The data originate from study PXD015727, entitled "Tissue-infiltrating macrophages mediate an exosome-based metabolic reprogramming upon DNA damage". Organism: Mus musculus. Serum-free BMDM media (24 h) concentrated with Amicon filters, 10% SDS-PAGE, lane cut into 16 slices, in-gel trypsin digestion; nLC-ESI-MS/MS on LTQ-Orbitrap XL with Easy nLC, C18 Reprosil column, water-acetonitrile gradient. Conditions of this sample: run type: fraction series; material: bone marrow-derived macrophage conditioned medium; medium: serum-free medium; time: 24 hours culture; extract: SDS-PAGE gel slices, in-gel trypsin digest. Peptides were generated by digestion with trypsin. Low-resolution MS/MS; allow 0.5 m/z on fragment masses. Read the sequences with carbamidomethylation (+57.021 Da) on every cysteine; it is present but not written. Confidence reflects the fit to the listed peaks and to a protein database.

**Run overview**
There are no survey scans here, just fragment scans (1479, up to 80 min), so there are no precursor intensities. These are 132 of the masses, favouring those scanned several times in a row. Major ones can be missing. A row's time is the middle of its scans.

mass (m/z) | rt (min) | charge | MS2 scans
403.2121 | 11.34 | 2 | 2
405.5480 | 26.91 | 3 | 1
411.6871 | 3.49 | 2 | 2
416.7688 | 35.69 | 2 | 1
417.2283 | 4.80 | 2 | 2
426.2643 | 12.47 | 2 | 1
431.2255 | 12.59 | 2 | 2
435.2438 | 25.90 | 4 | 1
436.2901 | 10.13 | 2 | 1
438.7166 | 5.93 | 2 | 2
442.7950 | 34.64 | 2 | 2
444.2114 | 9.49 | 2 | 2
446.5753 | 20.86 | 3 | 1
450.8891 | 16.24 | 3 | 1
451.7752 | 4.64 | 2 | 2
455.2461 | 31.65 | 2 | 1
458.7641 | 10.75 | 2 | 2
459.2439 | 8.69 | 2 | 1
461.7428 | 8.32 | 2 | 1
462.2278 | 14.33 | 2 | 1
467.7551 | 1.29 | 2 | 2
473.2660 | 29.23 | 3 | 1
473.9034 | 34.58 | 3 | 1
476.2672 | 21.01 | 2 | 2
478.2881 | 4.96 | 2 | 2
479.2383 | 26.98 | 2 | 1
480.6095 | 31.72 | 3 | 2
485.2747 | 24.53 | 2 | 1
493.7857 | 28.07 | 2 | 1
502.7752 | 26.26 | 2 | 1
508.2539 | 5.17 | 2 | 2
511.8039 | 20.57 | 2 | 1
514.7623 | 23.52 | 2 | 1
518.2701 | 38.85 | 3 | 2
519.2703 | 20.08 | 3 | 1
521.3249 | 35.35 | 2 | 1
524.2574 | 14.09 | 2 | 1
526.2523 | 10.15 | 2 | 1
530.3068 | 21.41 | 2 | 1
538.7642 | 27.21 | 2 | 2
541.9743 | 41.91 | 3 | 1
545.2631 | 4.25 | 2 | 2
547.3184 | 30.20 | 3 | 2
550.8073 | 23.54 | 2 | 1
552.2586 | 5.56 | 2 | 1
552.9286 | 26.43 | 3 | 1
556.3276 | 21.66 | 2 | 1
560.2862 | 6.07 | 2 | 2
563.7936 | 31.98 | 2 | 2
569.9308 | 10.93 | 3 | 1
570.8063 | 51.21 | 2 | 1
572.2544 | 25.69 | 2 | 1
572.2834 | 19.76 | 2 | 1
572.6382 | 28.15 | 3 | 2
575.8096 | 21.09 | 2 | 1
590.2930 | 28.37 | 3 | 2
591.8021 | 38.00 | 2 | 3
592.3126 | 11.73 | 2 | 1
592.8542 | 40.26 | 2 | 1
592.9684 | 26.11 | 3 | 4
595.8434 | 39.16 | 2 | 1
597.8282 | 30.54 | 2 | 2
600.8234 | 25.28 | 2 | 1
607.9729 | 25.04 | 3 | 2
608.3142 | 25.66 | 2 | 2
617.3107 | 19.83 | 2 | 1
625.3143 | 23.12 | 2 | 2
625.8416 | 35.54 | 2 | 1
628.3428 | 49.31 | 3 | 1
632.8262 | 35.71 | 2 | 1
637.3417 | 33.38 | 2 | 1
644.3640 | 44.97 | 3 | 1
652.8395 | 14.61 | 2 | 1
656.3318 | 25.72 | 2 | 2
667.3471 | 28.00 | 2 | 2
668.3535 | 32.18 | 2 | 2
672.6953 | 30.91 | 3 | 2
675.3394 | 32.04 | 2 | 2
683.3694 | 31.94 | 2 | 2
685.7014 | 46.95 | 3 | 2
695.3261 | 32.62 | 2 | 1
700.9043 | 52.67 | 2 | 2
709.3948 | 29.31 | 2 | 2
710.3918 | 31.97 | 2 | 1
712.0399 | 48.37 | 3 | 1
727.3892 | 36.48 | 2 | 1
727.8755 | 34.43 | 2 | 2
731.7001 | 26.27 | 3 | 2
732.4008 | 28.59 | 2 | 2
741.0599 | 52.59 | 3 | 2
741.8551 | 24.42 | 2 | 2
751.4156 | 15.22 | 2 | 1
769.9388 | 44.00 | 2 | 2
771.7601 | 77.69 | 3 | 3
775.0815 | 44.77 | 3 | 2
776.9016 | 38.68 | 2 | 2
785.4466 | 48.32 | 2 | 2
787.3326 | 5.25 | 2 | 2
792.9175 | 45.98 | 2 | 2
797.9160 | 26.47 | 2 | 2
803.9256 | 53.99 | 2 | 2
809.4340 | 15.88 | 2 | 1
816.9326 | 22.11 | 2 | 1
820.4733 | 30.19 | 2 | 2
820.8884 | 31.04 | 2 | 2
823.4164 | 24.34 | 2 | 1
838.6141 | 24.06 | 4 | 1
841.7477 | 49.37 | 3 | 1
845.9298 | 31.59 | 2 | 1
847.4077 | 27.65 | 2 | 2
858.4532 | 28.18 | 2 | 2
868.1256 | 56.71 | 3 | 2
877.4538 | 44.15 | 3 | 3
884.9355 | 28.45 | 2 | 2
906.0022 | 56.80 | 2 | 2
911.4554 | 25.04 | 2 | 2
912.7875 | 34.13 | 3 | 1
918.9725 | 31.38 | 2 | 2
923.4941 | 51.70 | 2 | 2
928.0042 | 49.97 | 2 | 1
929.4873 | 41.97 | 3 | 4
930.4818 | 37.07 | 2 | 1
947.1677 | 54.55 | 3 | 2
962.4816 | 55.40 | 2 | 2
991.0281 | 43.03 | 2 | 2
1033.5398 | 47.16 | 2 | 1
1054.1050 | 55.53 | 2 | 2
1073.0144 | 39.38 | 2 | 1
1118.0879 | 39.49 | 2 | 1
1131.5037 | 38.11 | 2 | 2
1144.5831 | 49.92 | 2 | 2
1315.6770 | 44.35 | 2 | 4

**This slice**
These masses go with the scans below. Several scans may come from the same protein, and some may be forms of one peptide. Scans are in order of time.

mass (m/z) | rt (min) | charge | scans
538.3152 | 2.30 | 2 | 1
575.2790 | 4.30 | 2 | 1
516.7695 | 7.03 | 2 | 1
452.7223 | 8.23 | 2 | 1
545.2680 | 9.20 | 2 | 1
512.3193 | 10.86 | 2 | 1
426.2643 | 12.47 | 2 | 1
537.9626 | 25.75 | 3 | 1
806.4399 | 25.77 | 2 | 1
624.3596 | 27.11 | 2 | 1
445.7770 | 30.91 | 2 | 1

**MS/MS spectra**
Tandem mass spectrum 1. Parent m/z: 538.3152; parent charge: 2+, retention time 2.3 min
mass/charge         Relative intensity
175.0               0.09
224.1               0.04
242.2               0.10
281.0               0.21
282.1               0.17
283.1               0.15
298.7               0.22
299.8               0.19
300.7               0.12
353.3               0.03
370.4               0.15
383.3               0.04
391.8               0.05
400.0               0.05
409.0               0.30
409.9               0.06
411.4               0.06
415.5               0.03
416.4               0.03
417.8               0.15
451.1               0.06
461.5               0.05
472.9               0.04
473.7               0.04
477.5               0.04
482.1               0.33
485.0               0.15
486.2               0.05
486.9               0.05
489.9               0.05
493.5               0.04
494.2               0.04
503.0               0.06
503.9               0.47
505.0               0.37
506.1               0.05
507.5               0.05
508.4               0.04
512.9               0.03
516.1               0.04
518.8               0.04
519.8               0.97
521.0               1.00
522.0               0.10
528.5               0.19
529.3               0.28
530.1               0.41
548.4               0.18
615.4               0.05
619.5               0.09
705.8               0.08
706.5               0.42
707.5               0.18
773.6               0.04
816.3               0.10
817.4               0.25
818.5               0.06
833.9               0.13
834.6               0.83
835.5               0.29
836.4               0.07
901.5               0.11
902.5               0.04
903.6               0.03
Fragment assignments: 461.5 is y_4 | 548.4 is y_5 +S | 619.5 is y_6 +A | 706.5 is y_7 +S | 834.6 is y_8 +Q | 417.8 is y_8++ | 482.1 is y_9++ +K | 370.4 is b_3 +IKQ | 528.5 is b_5 +SA | 615.4 is b_6 +S | 773.6 is b_8 +GT | 901.5 is b_9 +K | 409.0 is y_8-H2O++ | 353.3 is b_3-NH3 | 529.3 is precursor-H2O++ | 707.5 is y_7 13C | 835.5 is y_8 13C | 902.5 is b_9 13C
Interpretation: IKQSASGTKR
Chance of being right: 99%
From: ATP-dependent 6-phosphofructokinase, liver type (Pfkl, P12382) (or a close relative)

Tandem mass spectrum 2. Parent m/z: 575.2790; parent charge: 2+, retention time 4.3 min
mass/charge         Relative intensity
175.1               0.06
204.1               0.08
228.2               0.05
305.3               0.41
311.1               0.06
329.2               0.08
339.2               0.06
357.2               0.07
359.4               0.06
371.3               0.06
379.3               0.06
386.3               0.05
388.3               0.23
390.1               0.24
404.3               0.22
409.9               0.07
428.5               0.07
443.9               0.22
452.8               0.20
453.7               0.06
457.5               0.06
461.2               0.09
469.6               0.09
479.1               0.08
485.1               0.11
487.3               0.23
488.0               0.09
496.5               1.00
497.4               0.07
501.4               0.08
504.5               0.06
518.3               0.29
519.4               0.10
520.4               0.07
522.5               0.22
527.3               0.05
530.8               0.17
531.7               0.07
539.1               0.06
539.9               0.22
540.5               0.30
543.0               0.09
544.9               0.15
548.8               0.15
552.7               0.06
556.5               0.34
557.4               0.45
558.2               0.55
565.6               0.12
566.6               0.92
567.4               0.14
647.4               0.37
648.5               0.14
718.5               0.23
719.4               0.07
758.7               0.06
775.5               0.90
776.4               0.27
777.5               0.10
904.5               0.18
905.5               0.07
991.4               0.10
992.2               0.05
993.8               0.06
Fragment assignments: 175.1 is y_1 +R | 518.3 is y_4 +QSK | 647.4 is y_5 +E | 718.5 is y_6 +A | 775.5 is y_7 +G | 388.3 is y_7++ | 904.5 is y_8 +E | 452.8 is y_8++ | 991.4 is y_9 +S | 496.5 is y_9++ | 539.9 is y_10++ +S | 501.4 is y_4-NH3 | 443.9 is y_8-H2O++ | 487.3 is y_9-H2O++ | 530.8 is y_10-H2O++ | 228.2 is b_3-H2O | 357.2 is b_4-H2O | 566.6 is precursor-H2O++ | 519.4 is y_4 13C | 648.5 is y_5 13C | 719.4 is y_6 13C | 776.4 is y_7 13C | 905.5 is y_8 13C | 992.2 is y_9 13C
Interpretation: ASSEGAEQSKR
Chance of being right: 99%
From: Bridging integrator 2 (Bin2, D3Z6Q9)

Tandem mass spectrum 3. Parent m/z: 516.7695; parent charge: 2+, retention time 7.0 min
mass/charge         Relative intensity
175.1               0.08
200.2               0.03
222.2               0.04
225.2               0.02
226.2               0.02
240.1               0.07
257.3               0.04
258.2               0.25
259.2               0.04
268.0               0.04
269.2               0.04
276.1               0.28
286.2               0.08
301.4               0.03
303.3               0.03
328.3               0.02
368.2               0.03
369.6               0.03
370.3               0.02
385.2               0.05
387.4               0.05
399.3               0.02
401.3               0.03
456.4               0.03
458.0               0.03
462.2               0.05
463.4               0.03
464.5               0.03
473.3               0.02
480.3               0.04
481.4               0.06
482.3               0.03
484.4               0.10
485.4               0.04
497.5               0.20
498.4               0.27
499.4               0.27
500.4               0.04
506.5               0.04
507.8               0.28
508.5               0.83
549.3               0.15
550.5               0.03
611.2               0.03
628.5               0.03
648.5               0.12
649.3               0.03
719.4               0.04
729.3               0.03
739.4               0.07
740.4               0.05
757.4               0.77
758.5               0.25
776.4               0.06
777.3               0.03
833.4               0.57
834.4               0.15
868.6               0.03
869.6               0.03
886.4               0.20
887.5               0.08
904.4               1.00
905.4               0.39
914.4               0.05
Fragment assignments: 276.1 is y_2 +EK | 462.2 is y_4 +GE | 549.3 is y_5 +S | 648.5 is y_6 +V | 719.4 is y_7 +A | 776.4 is y_8 +G | 833.4 is y_9 +G | 904.4 is y_10 +A | 200.2 is b_2 +KA | 257.3 is b_3 +G | 385.2 is b_5 +GA | 484.4 is b_6 +V | 628.5 is b_8 +SG | 757.4 is b_9 +E | 886.4 is b_10 +E | 258.2 is y_2-H2O | 368.2 is b_5-NH3 | 739.4 is b_9-H2O | 286.2 is a_4 | 507.8 is precursor-H2O++ | 485.4 is b_6 13C | 550.5 is y_5 13C | 649.3 is y_6 13C | 758.5 is b_9 13C | 777.3 is y_8 13C | 834.4 is y_9 13C | 887.5 is b_10 13C | 905.4 is y_10 13C
Interpretation: KAGGAVSGEEK
Chance of being right: 99%
From: Acylamino-acid-releasing enzyme (Apeh, Q8R146)

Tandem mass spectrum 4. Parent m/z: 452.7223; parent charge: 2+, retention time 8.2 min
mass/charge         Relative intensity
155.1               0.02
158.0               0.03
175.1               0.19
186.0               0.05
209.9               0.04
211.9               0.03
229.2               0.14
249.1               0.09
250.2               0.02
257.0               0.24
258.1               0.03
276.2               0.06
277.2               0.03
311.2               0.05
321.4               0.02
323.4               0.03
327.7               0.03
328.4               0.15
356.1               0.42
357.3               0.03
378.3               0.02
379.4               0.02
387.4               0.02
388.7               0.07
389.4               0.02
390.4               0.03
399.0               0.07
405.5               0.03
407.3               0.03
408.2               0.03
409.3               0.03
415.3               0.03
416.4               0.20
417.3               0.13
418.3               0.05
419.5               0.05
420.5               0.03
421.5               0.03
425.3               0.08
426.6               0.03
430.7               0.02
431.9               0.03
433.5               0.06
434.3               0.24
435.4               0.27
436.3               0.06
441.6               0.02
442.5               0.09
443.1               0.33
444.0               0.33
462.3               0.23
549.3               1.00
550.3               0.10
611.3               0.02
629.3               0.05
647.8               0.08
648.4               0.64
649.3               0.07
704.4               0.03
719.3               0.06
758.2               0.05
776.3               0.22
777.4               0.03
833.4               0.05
Compared with scan 3, the neutral mass is about 128.09 Da lighter. Shared peaks include scan 3's y_2, y_4, y_5, y_6, y_7, y_8 and y_9. Shifted by that mass: scan 3's b_5 to 257.0 (b_4 here), b_6 to 356.1 (b_5 here), b_9 to 629.3 (b_8 here).
Fragment assignments: 276.2 is y_2 +EK | 462.3 is y_4 +GE | 549.3 is y_5 +S | 648.4 is y_6 +V | 719.3 is y_7 +A | 776.3 is y_8 +G | 833.4 is y_9 +G | 186.0 is b_3 +AGG | 257.0 is b_4 +A | 356.1 is b_5 +V | 443.1 is b_6 +S | 629.3 is b_8 +GE | 425.3 is b_6-H2O | 611.3 is b_8-H2O | 229.2 is a_4 | 550.3 is y_5 13C | 649.3 is y_6 13C | 777.4 is y_8 13C
Interpretation: AGGAVSGEEK
Chance of being right: 99%
From: Acylamino-acid-releasing enzyme (Apeh, Q8R146)

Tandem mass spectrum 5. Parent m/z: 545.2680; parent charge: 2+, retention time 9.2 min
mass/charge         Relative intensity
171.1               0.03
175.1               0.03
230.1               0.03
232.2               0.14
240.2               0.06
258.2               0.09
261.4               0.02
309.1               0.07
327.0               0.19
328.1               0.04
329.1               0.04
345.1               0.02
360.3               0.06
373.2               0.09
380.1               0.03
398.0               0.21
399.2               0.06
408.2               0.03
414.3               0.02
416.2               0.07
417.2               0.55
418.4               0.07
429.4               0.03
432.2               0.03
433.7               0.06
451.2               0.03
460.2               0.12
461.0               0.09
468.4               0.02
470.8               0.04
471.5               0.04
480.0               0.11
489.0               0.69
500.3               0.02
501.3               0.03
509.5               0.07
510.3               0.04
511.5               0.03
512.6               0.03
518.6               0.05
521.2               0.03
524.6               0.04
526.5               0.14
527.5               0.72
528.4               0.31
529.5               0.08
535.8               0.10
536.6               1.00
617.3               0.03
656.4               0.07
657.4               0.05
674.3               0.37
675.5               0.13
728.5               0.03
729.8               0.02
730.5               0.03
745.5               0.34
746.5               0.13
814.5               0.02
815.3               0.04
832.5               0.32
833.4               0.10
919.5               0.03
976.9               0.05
Fragment assignments: 175.1 is y_1 +R | 232.2 is y_2 +G | 360.3 is y_3 +K | 417.2 is y_4 +G | 674.3 is y_6 +EQ | 745.5 is y_7 +A | 373.2 is y_7++ | 832.5 is y_8 +S | 919.5 is y_9 +S | 460.2 is y_9++ | 489.0 is y_10++ +G | 171.1 is b_2 +[Acetyl]-AG | 258.2 is b_3 +S | 345.1 is b_4 +S | 416.2 is b_5 +A | 728.5 is y_7-NH3 | 814.5 is y_8-H2O | 480.0 is y_10-H2O++ | 240.2 is b_3-H2O | 327.0 is b_4-H2O | 230.1 is a_3 | 536.6 is precursor-H2O++ | 418.4 is y_4 13C | 746.5 is y_7 13C | 833.4 is y_8 13C
Interpretation: [Acetyl]-AGSSAEQGKGR
Chance of being right: 99%
From: a variant or close relative of Cysteine--tRNA ligase, cytoplasmic (Cars1, Q9ER72)

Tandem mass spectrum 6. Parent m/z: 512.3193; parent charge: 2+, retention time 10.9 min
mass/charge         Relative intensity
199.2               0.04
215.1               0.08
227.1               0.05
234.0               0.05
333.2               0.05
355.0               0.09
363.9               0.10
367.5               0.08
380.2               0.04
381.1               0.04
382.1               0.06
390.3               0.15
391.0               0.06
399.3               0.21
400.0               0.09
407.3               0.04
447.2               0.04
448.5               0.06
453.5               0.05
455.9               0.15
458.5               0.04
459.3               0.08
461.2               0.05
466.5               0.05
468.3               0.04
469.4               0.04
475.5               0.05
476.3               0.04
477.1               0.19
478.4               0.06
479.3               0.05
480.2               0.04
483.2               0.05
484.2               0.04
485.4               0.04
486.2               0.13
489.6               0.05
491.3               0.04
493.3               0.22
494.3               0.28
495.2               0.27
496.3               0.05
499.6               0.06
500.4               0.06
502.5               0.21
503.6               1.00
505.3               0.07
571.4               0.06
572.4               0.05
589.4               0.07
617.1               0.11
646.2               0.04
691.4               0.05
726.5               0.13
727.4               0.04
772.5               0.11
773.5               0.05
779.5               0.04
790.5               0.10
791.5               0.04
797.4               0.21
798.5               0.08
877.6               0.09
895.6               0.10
Fragment assignments: 234.0 is y_2 +SK | 333.2 is y_3 +V | 461.2 is y_4 +K | 589.4 is y_5 +Q | 726.5 is y_6 +H | 363.9 is y_6++ | 797.4 is y_7 +A | 399.3 is y_7++ | 455.9 is y_8++ +L | 227.1 is b_2 +LL | 691.4 is b_6 | 790.5 is b_7 +V | 877.6 is b_8 +S | 571.4 is y_5-H2O | 779.5 is y_7-H2O | 772.5 is b_7-H2O | 199.2 is a_2 | 503.6 is precursor-H2O++ | 727.4 is y_6 13C | 791.5 is b_7 13C | 798.5 is y_7 13C
Interpretation: LLAHQKVSK
Chance of being right: 99%
From: ATP-dependent 6-phosphofructokinase, liver type (Pfkl, P12382)

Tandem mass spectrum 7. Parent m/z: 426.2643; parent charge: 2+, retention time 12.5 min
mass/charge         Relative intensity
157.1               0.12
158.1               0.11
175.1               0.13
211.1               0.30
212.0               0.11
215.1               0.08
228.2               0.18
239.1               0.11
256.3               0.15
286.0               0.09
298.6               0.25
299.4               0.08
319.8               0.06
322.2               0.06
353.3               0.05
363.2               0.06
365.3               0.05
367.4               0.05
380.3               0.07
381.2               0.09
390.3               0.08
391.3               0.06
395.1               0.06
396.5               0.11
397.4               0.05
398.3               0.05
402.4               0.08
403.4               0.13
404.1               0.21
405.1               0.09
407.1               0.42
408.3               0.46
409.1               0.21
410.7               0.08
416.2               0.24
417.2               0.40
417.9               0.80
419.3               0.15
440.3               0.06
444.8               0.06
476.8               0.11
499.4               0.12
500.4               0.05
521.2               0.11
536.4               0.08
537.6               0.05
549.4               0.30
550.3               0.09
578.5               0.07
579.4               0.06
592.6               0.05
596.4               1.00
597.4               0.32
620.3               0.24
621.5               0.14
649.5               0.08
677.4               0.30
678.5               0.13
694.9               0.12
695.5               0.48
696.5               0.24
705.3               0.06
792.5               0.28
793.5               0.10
Fragment assignments: 175.1 is y_1 +R | 402.4 is y_4 +VAG | 499.4 is y_5 +P | 596.4 is y_6 +P | 695.5 is y_7 +V | 256.3 is b_2 +RV | 353.3 is b_3 +P | 549.4 is b_5 +PV | 620.3 is b_6 +A | 677.4 is b_7 +G | 157.1 is y_1-H2O | 215.1 is y_2-NH3 | 239.1 is b_2-NH3 | 228.2 is a_2 | 417.2 is precursor-H2O++ | 550.3 is b_5 13C | 597.4 is y_6 13C | 678.5 is b_7 13C | 696.5 is y_7 13C
Interpretation: RVPPVAGR
Chance of being right: 99%
From: Extracellular serine/threonine protein kinase FAM20C (Fam20c, Q5MJS3)

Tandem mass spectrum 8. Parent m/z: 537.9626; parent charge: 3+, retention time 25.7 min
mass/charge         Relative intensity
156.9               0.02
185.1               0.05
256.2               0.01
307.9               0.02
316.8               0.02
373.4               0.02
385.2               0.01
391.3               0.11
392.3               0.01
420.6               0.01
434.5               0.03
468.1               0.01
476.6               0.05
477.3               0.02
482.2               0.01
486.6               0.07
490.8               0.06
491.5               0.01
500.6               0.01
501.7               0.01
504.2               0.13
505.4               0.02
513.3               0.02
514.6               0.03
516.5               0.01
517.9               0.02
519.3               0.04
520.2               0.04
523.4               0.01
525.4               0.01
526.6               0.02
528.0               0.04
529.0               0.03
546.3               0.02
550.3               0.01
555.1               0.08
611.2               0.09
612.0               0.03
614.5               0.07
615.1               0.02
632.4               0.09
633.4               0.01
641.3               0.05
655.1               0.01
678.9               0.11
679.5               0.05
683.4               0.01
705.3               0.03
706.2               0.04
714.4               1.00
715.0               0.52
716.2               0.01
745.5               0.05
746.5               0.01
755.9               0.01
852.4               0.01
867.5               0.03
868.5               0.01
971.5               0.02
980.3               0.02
Fragment assignments: 391.3 is y_3 +SER | 504.2 is y_4 +I | 632.4 is y_5 +Q | 745.5 is y_6 +L | 486.6 is y_8++ +PE | 678.9 is y_11++ +EKQ | 714.4 is y_12++ +A | 185.1 is b_2 +AL | 641.3 is b_6 | 867.5 is b_8 +PE | 434.5 is b_8++ | 490.8 is b_9++ +L | 555.1 is b_10++ +Q | 611.2 is b_11++ +I | 392.3 is y_3 13C | 505.4 is y_4 13C | 633.4 is y_5 13C | 746.5 is y_6 13C | 868.5 is b_8 13C
Interpretation: ALAEKQPELQISER
Chance of being right: 99%
From: Deoxynucleoside triphosphate triphosphohydrolase SAMHD1 (Samhd1, Q60710)

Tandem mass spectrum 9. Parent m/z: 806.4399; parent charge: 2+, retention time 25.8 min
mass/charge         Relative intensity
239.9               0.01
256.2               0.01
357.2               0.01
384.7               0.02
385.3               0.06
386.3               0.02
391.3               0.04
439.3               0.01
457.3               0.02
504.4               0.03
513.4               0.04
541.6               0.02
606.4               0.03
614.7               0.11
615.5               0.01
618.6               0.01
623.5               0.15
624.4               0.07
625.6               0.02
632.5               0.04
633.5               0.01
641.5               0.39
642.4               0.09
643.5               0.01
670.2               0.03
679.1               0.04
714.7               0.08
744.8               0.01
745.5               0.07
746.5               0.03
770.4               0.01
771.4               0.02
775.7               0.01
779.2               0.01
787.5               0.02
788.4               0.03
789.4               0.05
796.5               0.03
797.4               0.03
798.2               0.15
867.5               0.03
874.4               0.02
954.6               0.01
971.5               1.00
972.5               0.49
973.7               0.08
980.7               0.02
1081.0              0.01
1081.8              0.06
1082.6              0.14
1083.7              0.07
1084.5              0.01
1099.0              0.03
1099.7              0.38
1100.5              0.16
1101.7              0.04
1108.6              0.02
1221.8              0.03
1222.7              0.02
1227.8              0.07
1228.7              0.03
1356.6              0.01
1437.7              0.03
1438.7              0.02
The same neutral mass as scan 8, in a different charge state and at about the same time. Recurring here: that scan's b_6, b_8, y_3, y_4, y_5, y_6, y_11++ and y_12++.
Fragment assignments: 391.3 is y_3 +SER | 504.4 is y_4 +I | 632.5 is y_5 +Q | 745.5 is y_6 +L | 971.5 is y_8 +PE | 1099.7 is y_9 +Q | 1227.8 is y_10 +K | 614.7 is y_10++ | 679.1 is y_11++ +E | 714.7 is y_12++ +A | 385.3 is b_4 | 513.4 is b_5 +K | 641.5 is b_6 +Q | 867.5 is b_8 +PE | 980.7 is b_9 +L | 1221.8 is b_11 +QI | 1081.8 is y_9-H2O | 1082.6 is y_9-NH3 | 623.5 is b_6-H2O | 386.3 is b_4 13C | 633.5 is y_5 13C | 642.4 is b_6 13C | 746.5 is y_6 13C | 972.5 is y_8 13C | 1083.7 is y_9-NH3 13C | 1100.5 is y_9 13C | 1222.7 is b_11 13C | 1228.7 is y_10 13C
Interpretation: ALAEKQPELQISER
Chance of being right: 99%
From: Deoxynucleoside triphosphate triphosphohydrolase SAMHD1 (Samhd1, Q60710)

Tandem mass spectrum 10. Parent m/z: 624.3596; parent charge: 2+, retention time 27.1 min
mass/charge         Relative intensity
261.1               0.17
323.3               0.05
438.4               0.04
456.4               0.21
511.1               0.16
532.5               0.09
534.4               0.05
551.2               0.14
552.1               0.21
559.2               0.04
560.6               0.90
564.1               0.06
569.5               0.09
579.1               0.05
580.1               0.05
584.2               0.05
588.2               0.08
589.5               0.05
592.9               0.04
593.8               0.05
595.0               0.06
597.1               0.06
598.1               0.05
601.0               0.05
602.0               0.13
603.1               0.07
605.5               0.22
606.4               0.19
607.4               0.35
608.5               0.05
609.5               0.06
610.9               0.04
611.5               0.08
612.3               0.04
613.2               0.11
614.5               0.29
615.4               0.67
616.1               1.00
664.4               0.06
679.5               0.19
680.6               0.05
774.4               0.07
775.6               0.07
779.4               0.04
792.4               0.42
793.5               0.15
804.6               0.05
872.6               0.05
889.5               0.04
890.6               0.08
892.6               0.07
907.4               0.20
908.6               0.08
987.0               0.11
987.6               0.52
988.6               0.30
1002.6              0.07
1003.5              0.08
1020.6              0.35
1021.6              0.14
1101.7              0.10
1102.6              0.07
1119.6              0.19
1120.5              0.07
Fragment assignments: 261.1 is y_2 +NK | 532.5 is y_4 +RD | 679.5 is y_5 +F | 792.4 is y_6 +I | 907.4 is y_7 +D | 1020.6 is y_8 +L | 511.1 is y_8++ | 1119.6 is y_9 +V | 560.6 is y_9++ | 456.4 is b_4 | 569.5 is b_5 +I | 872.6 is b_7 +FR | 987.6 is b_8 +D | 1101.7 is b_9 +N | 774.4 is y_6-H2O | 889.5 is y_7-H2O | 890.6 is y_7-NH3 | 1002.6 is y_8-H2O | 1003.5 is y_8-NH3 | 323.3 is b_3-H2O | 438.4 is b_4-H2O | 615.4 is precursor-H2O++ | 680.6 is y_5 13C | 793.5 is y_6 13C | 908.6 is y_7 13C | 988.6 is b_8 13C | 1021.6 is y_8 13C | 1120.5 is y_9 13C
Interpretation: KVLDIFRDNK
Chance of being right: 99%
From: Deoxynucleoside triphosphate triphosphohydrolase SAMHD1 (Samhd1, Q60710)

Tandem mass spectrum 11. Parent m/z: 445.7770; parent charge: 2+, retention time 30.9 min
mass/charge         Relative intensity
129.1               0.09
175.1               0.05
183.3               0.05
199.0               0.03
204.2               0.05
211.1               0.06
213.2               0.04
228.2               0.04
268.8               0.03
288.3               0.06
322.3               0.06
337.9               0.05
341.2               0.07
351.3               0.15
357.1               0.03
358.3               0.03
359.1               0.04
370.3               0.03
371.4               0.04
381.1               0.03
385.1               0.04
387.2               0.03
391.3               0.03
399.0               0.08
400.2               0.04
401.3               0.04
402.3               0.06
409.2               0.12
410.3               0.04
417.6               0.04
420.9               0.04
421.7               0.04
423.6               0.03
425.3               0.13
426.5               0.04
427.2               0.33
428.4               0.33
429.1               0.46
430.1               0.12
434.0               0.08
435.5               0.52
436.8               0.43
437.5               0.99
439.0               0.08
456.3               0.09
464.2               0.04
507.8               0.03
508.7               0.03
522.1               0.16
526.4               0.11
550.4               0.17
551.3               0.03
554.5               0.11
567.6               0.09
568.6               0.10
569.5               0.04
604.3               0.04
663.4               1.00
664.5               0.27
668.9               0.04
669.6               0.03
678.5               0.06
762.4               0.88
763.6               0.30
Relative to scan 10, the neutral mass is about 357.17 Da lighter. The peaks in common include that scan's b_4. Shifted by that mass: scan 10's y_4 to 175.1 (y_1 here), y_5 to 322.3 (y_2 here), y_6 to 435.5 (y_3 here), y_7 to 550.4 (y_4 here), y_8 to 663.4 (y_5 here).
Fragment assignments: 175.1 is y_1 +R | 322.3 is y_2 +F | 435.5 is y_3 +I | 550.4 is y_4 +D | 663.4 is y_5 +L | 762.4 is y_6 +V | 228.2 is b_2 +KV | 341.2 is b_3 +L | 456.3 is b_4 +D | 211.1 is b_2-NH3 | 436.8 is precursor-H2O++ | 664.5 is y_5 13C | 763.6 is y_6 13C
Interpretation: KVLDIFR
Chance of being right: 99%
From: Deoxynucleoside triphosphate triphosphohydrolase SAMHD1 (Samhd1, Q60710)

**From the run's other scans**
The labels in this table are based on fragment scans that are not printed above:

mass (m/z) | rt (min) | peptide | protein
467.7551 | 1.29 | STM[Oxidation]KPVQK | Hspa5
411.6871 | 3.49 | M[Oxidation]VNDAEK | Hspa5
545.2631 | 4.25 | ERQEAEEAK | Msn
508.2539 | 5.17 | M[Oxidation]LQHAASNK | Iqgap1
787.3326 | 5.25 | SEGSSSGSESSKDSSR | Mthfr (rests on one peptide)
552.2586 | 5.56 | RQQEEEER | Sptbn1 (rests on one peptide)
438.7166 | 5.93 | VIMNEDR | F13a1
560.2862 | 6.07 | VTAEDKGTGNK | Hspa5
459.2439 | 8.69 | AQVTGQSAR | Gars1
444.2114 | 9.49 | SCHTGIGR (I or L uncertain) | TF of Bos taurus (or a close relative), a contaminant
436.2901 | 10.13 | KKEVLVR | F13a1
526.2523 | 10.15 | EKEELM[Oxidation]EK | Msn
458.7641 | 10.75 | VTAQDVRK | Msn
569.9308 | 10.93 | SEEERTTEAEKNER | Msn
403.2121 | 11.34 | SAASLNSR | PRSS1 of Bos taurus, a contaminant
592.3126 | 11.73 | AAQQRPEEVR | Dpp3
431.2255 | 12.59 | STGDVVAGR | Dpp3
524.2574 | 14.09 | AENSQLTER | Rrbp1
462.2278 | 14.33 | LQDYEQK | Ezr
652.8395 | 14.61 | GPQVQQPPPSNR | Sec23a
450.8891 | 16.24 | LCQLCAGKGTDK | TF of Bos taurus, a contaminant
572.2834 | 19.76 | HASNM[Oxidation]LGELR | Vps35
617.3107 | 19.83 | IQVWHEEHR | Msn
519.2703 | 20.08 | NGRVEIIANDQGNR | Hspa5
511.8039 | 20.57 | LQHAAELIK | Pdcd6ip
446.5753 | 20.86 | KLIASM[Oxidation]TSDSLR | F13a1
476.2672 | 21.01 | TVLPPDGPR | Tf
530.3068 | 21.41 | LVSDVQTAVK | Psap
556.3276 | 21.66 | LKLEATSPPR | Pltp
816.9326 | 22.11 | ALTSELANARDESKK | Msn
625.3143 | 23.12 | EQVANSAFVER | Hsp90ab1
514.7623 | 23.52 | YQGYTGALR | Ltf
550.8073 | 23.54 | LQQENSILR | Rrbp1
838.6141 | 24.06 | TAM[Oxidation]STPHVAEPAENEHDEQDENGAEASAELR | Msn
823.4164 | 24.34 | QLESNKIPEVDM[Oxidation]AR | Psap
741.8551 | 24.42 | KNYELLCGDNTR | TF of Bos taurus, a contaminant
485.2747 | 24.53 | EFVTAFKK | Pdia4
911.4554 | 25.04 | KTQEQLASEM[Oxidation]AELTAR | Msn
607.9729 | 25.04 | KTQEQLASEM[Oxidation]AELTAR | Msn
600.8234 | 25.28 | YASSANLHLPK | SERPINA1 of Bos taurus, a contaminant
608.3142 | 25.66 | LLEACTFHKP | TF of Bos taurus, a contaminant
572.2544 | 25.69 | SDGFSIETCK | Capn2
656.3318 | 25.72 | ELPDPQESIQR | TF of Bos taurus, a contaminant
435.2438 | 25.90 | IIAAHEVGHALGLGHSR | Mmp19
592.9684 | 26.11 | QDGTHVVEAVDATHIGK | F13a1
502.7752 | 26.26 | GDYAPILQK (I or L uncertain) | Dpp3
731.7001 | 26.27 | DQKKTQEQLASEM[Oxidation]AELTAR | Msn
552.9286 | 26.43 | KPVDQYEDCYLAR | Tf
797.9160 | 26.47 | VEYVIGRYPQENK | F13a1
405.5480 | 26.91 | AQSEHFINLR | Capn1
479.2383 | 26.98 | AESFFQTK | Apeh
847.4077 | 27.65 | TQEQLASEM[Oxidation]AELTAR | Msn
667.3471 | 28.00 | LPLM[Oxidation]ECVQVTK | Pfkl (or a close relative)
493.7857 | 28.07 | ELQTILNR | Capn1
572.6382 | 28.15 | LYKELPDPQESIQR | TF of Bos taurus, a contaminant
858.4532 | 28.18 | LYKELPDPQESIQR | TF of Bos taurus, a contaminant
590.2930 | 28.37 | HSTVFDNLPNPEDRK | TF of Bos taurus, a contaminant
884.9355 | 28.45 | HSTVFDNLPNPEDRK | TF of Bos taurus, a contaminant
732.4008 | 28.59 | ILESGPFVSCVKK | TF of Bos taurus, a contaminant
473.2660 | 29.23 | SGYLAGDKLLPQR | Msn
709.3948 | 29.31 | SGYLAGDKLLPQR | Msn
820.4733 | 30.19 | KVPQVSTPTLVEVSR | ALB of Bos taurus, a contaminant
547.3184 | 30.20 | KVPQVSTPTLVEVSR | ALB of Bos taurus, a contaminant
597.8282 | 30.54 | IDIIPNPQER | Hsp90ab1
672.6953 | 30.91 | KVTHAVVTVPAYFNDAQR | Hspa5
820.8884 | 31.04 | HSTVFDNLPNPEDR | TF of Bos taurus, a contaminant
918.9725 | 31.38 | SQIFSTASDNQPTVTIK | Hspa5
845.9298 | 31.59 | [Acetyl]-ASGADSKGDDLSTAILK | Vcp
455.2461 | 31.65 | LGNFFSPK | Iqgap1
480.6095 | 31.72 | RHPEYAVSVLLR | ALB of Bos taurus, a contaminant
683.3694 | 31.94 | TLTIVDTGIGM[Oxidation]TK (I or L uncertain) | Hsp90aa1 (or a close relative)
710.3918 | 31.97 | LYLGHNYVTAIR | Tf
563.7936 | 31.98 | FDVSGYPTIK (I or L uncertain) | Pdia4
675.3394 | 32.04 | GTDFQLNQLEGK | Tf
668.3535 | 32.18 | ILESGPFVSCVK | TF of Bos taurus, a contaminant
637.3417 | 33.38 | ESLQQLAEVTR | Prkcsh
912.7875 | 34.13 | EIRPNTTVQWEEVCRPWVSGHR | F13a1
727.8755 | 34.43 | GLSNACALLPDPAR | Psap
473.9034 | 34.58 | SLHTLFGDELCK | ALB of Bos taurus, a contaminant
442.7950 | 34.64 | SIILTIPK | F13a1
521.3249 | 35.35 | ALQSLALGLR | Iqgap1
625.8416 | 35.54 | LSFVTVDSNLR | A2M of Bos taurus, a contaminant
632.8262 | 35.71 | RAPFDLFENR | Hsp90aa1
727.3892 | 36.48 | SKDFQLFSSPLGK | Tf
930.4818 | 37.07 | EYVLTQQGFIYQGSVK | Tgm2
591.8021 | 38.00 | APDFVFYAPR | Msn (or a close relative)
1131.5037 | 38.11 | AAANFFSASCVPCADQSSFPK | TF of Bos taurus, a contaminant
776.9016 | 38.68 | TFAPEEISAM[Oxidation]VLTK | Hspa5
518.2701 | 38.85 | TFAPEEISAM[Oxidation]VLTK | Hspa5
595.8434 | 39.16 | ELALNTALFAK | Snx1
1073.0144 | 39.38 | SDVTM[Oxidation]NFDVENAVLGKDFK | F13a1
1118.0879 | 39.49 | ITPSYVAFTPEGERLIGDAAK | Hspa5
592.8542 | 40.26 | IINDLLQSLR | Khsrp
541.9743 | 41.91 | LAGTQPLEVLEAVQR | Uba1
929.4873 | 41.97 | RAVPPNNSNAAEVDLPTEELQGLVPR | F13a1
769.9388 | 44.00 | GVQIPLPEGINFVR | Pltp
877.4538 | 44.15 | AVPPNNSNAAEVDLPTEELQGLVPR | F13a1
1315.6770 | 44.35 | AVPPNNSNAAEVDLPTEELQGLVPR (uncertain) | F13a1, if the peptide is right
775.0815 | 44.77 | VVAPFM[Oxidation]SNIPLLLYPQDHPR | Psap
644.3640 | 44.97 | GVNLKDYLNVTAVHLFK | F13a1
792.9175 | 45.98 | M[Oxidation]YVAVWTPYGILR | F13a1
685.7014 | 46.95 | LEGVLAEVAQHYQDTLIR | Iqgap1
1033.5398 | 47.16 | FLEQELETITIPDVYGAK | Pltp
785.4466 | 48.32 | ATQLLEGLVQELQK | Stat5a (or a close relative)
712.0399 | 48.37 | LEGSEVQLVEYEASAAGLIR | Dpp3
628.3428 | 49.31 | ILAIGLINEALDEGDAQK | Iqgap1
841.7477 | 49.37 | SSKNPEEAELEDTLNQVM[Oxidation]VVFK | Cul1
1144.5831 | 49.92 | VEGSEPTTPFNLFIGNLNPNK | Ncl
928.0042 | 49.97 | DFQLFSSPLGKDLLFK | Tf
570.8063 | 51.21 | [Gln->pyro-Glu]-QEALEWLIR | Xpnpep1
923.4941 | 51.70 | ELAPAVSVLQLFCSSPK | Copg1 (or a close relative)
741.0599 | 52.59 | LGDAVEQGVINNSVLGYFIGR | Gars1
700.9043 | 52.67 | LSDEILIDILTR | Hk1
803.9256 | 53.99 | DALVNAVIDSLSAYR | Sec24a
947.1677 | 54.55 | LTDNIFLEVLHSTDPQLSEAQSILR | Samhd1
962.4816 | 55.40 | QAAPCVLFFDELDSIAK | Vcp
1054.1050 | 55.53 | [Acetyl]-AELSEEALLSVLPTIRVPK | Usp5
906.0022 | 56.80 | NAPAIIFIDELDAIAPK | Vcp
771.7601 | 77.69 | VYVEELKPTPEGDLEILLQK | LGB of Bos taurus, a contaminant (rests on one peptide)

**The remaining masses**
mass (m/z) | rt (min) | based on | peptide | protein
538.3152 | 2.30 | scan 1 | IKQSASGTKR | Pfkl (or a close relative)
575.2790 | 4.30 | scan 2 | ASSEGAEQSKR | Bin2
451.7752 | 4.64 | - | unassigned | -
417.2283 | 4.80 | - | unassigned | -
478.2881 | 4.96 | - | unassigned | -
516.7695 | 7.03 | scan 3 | KAGGAVSGEEK | Apeh
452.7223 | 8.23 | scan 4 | AGGAVSGEEK | Apeh
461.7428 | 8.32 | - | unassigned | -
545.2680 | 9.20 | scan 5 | [Acetyl]-AGSSAEQGKGR | a variant or close relative of Cars1
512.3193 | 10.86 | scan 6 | LLAHQKVSK | Pfkl
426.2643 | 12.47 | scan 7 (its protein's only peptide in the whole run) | RVPPVAGR | Fam20c (rests on one peptide)
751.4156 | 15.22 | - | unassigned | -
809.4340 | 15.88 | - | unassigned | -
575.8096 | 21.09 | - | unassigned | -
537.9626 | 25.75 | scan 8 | ALAEKQPELQISER | Samhd1
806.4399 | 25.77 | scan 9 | ALAEKQPELQISER | Samhd1
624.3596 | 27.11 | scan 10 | KVLDIFRDNK | Samhd1
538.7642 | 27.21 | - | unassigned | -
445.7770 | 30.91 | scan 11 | KVLDIFR | Samhd1
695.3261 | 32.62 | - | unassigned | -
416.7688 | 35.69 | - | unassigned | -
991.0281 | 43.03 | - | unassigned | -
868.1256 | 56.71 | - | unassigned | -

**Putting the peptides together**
- Scans 1 and 6: 2 peptides of ATP-dependent 6-phosphofructokinase, liver type (Pfkl, P12382). These scans cover residues 387-395 and 555-564 of its 780 residues. 1 of the peptides could also come from a close relative.
- Scans 3 and 4: 2 peptides of Acylamino-acid-releasing enzyme (Apeh, Q8R146). These scans cover residues 108-118 of its 732 residues.
- Scans 8, 9, 10 and 11: 3 peptides of Deoxynucleoside triphosphate triphosphohydrolase SAMHD1 (Samhd1, Q60710). These scans cover residues 95-104 and 213-226 of its 658 residues.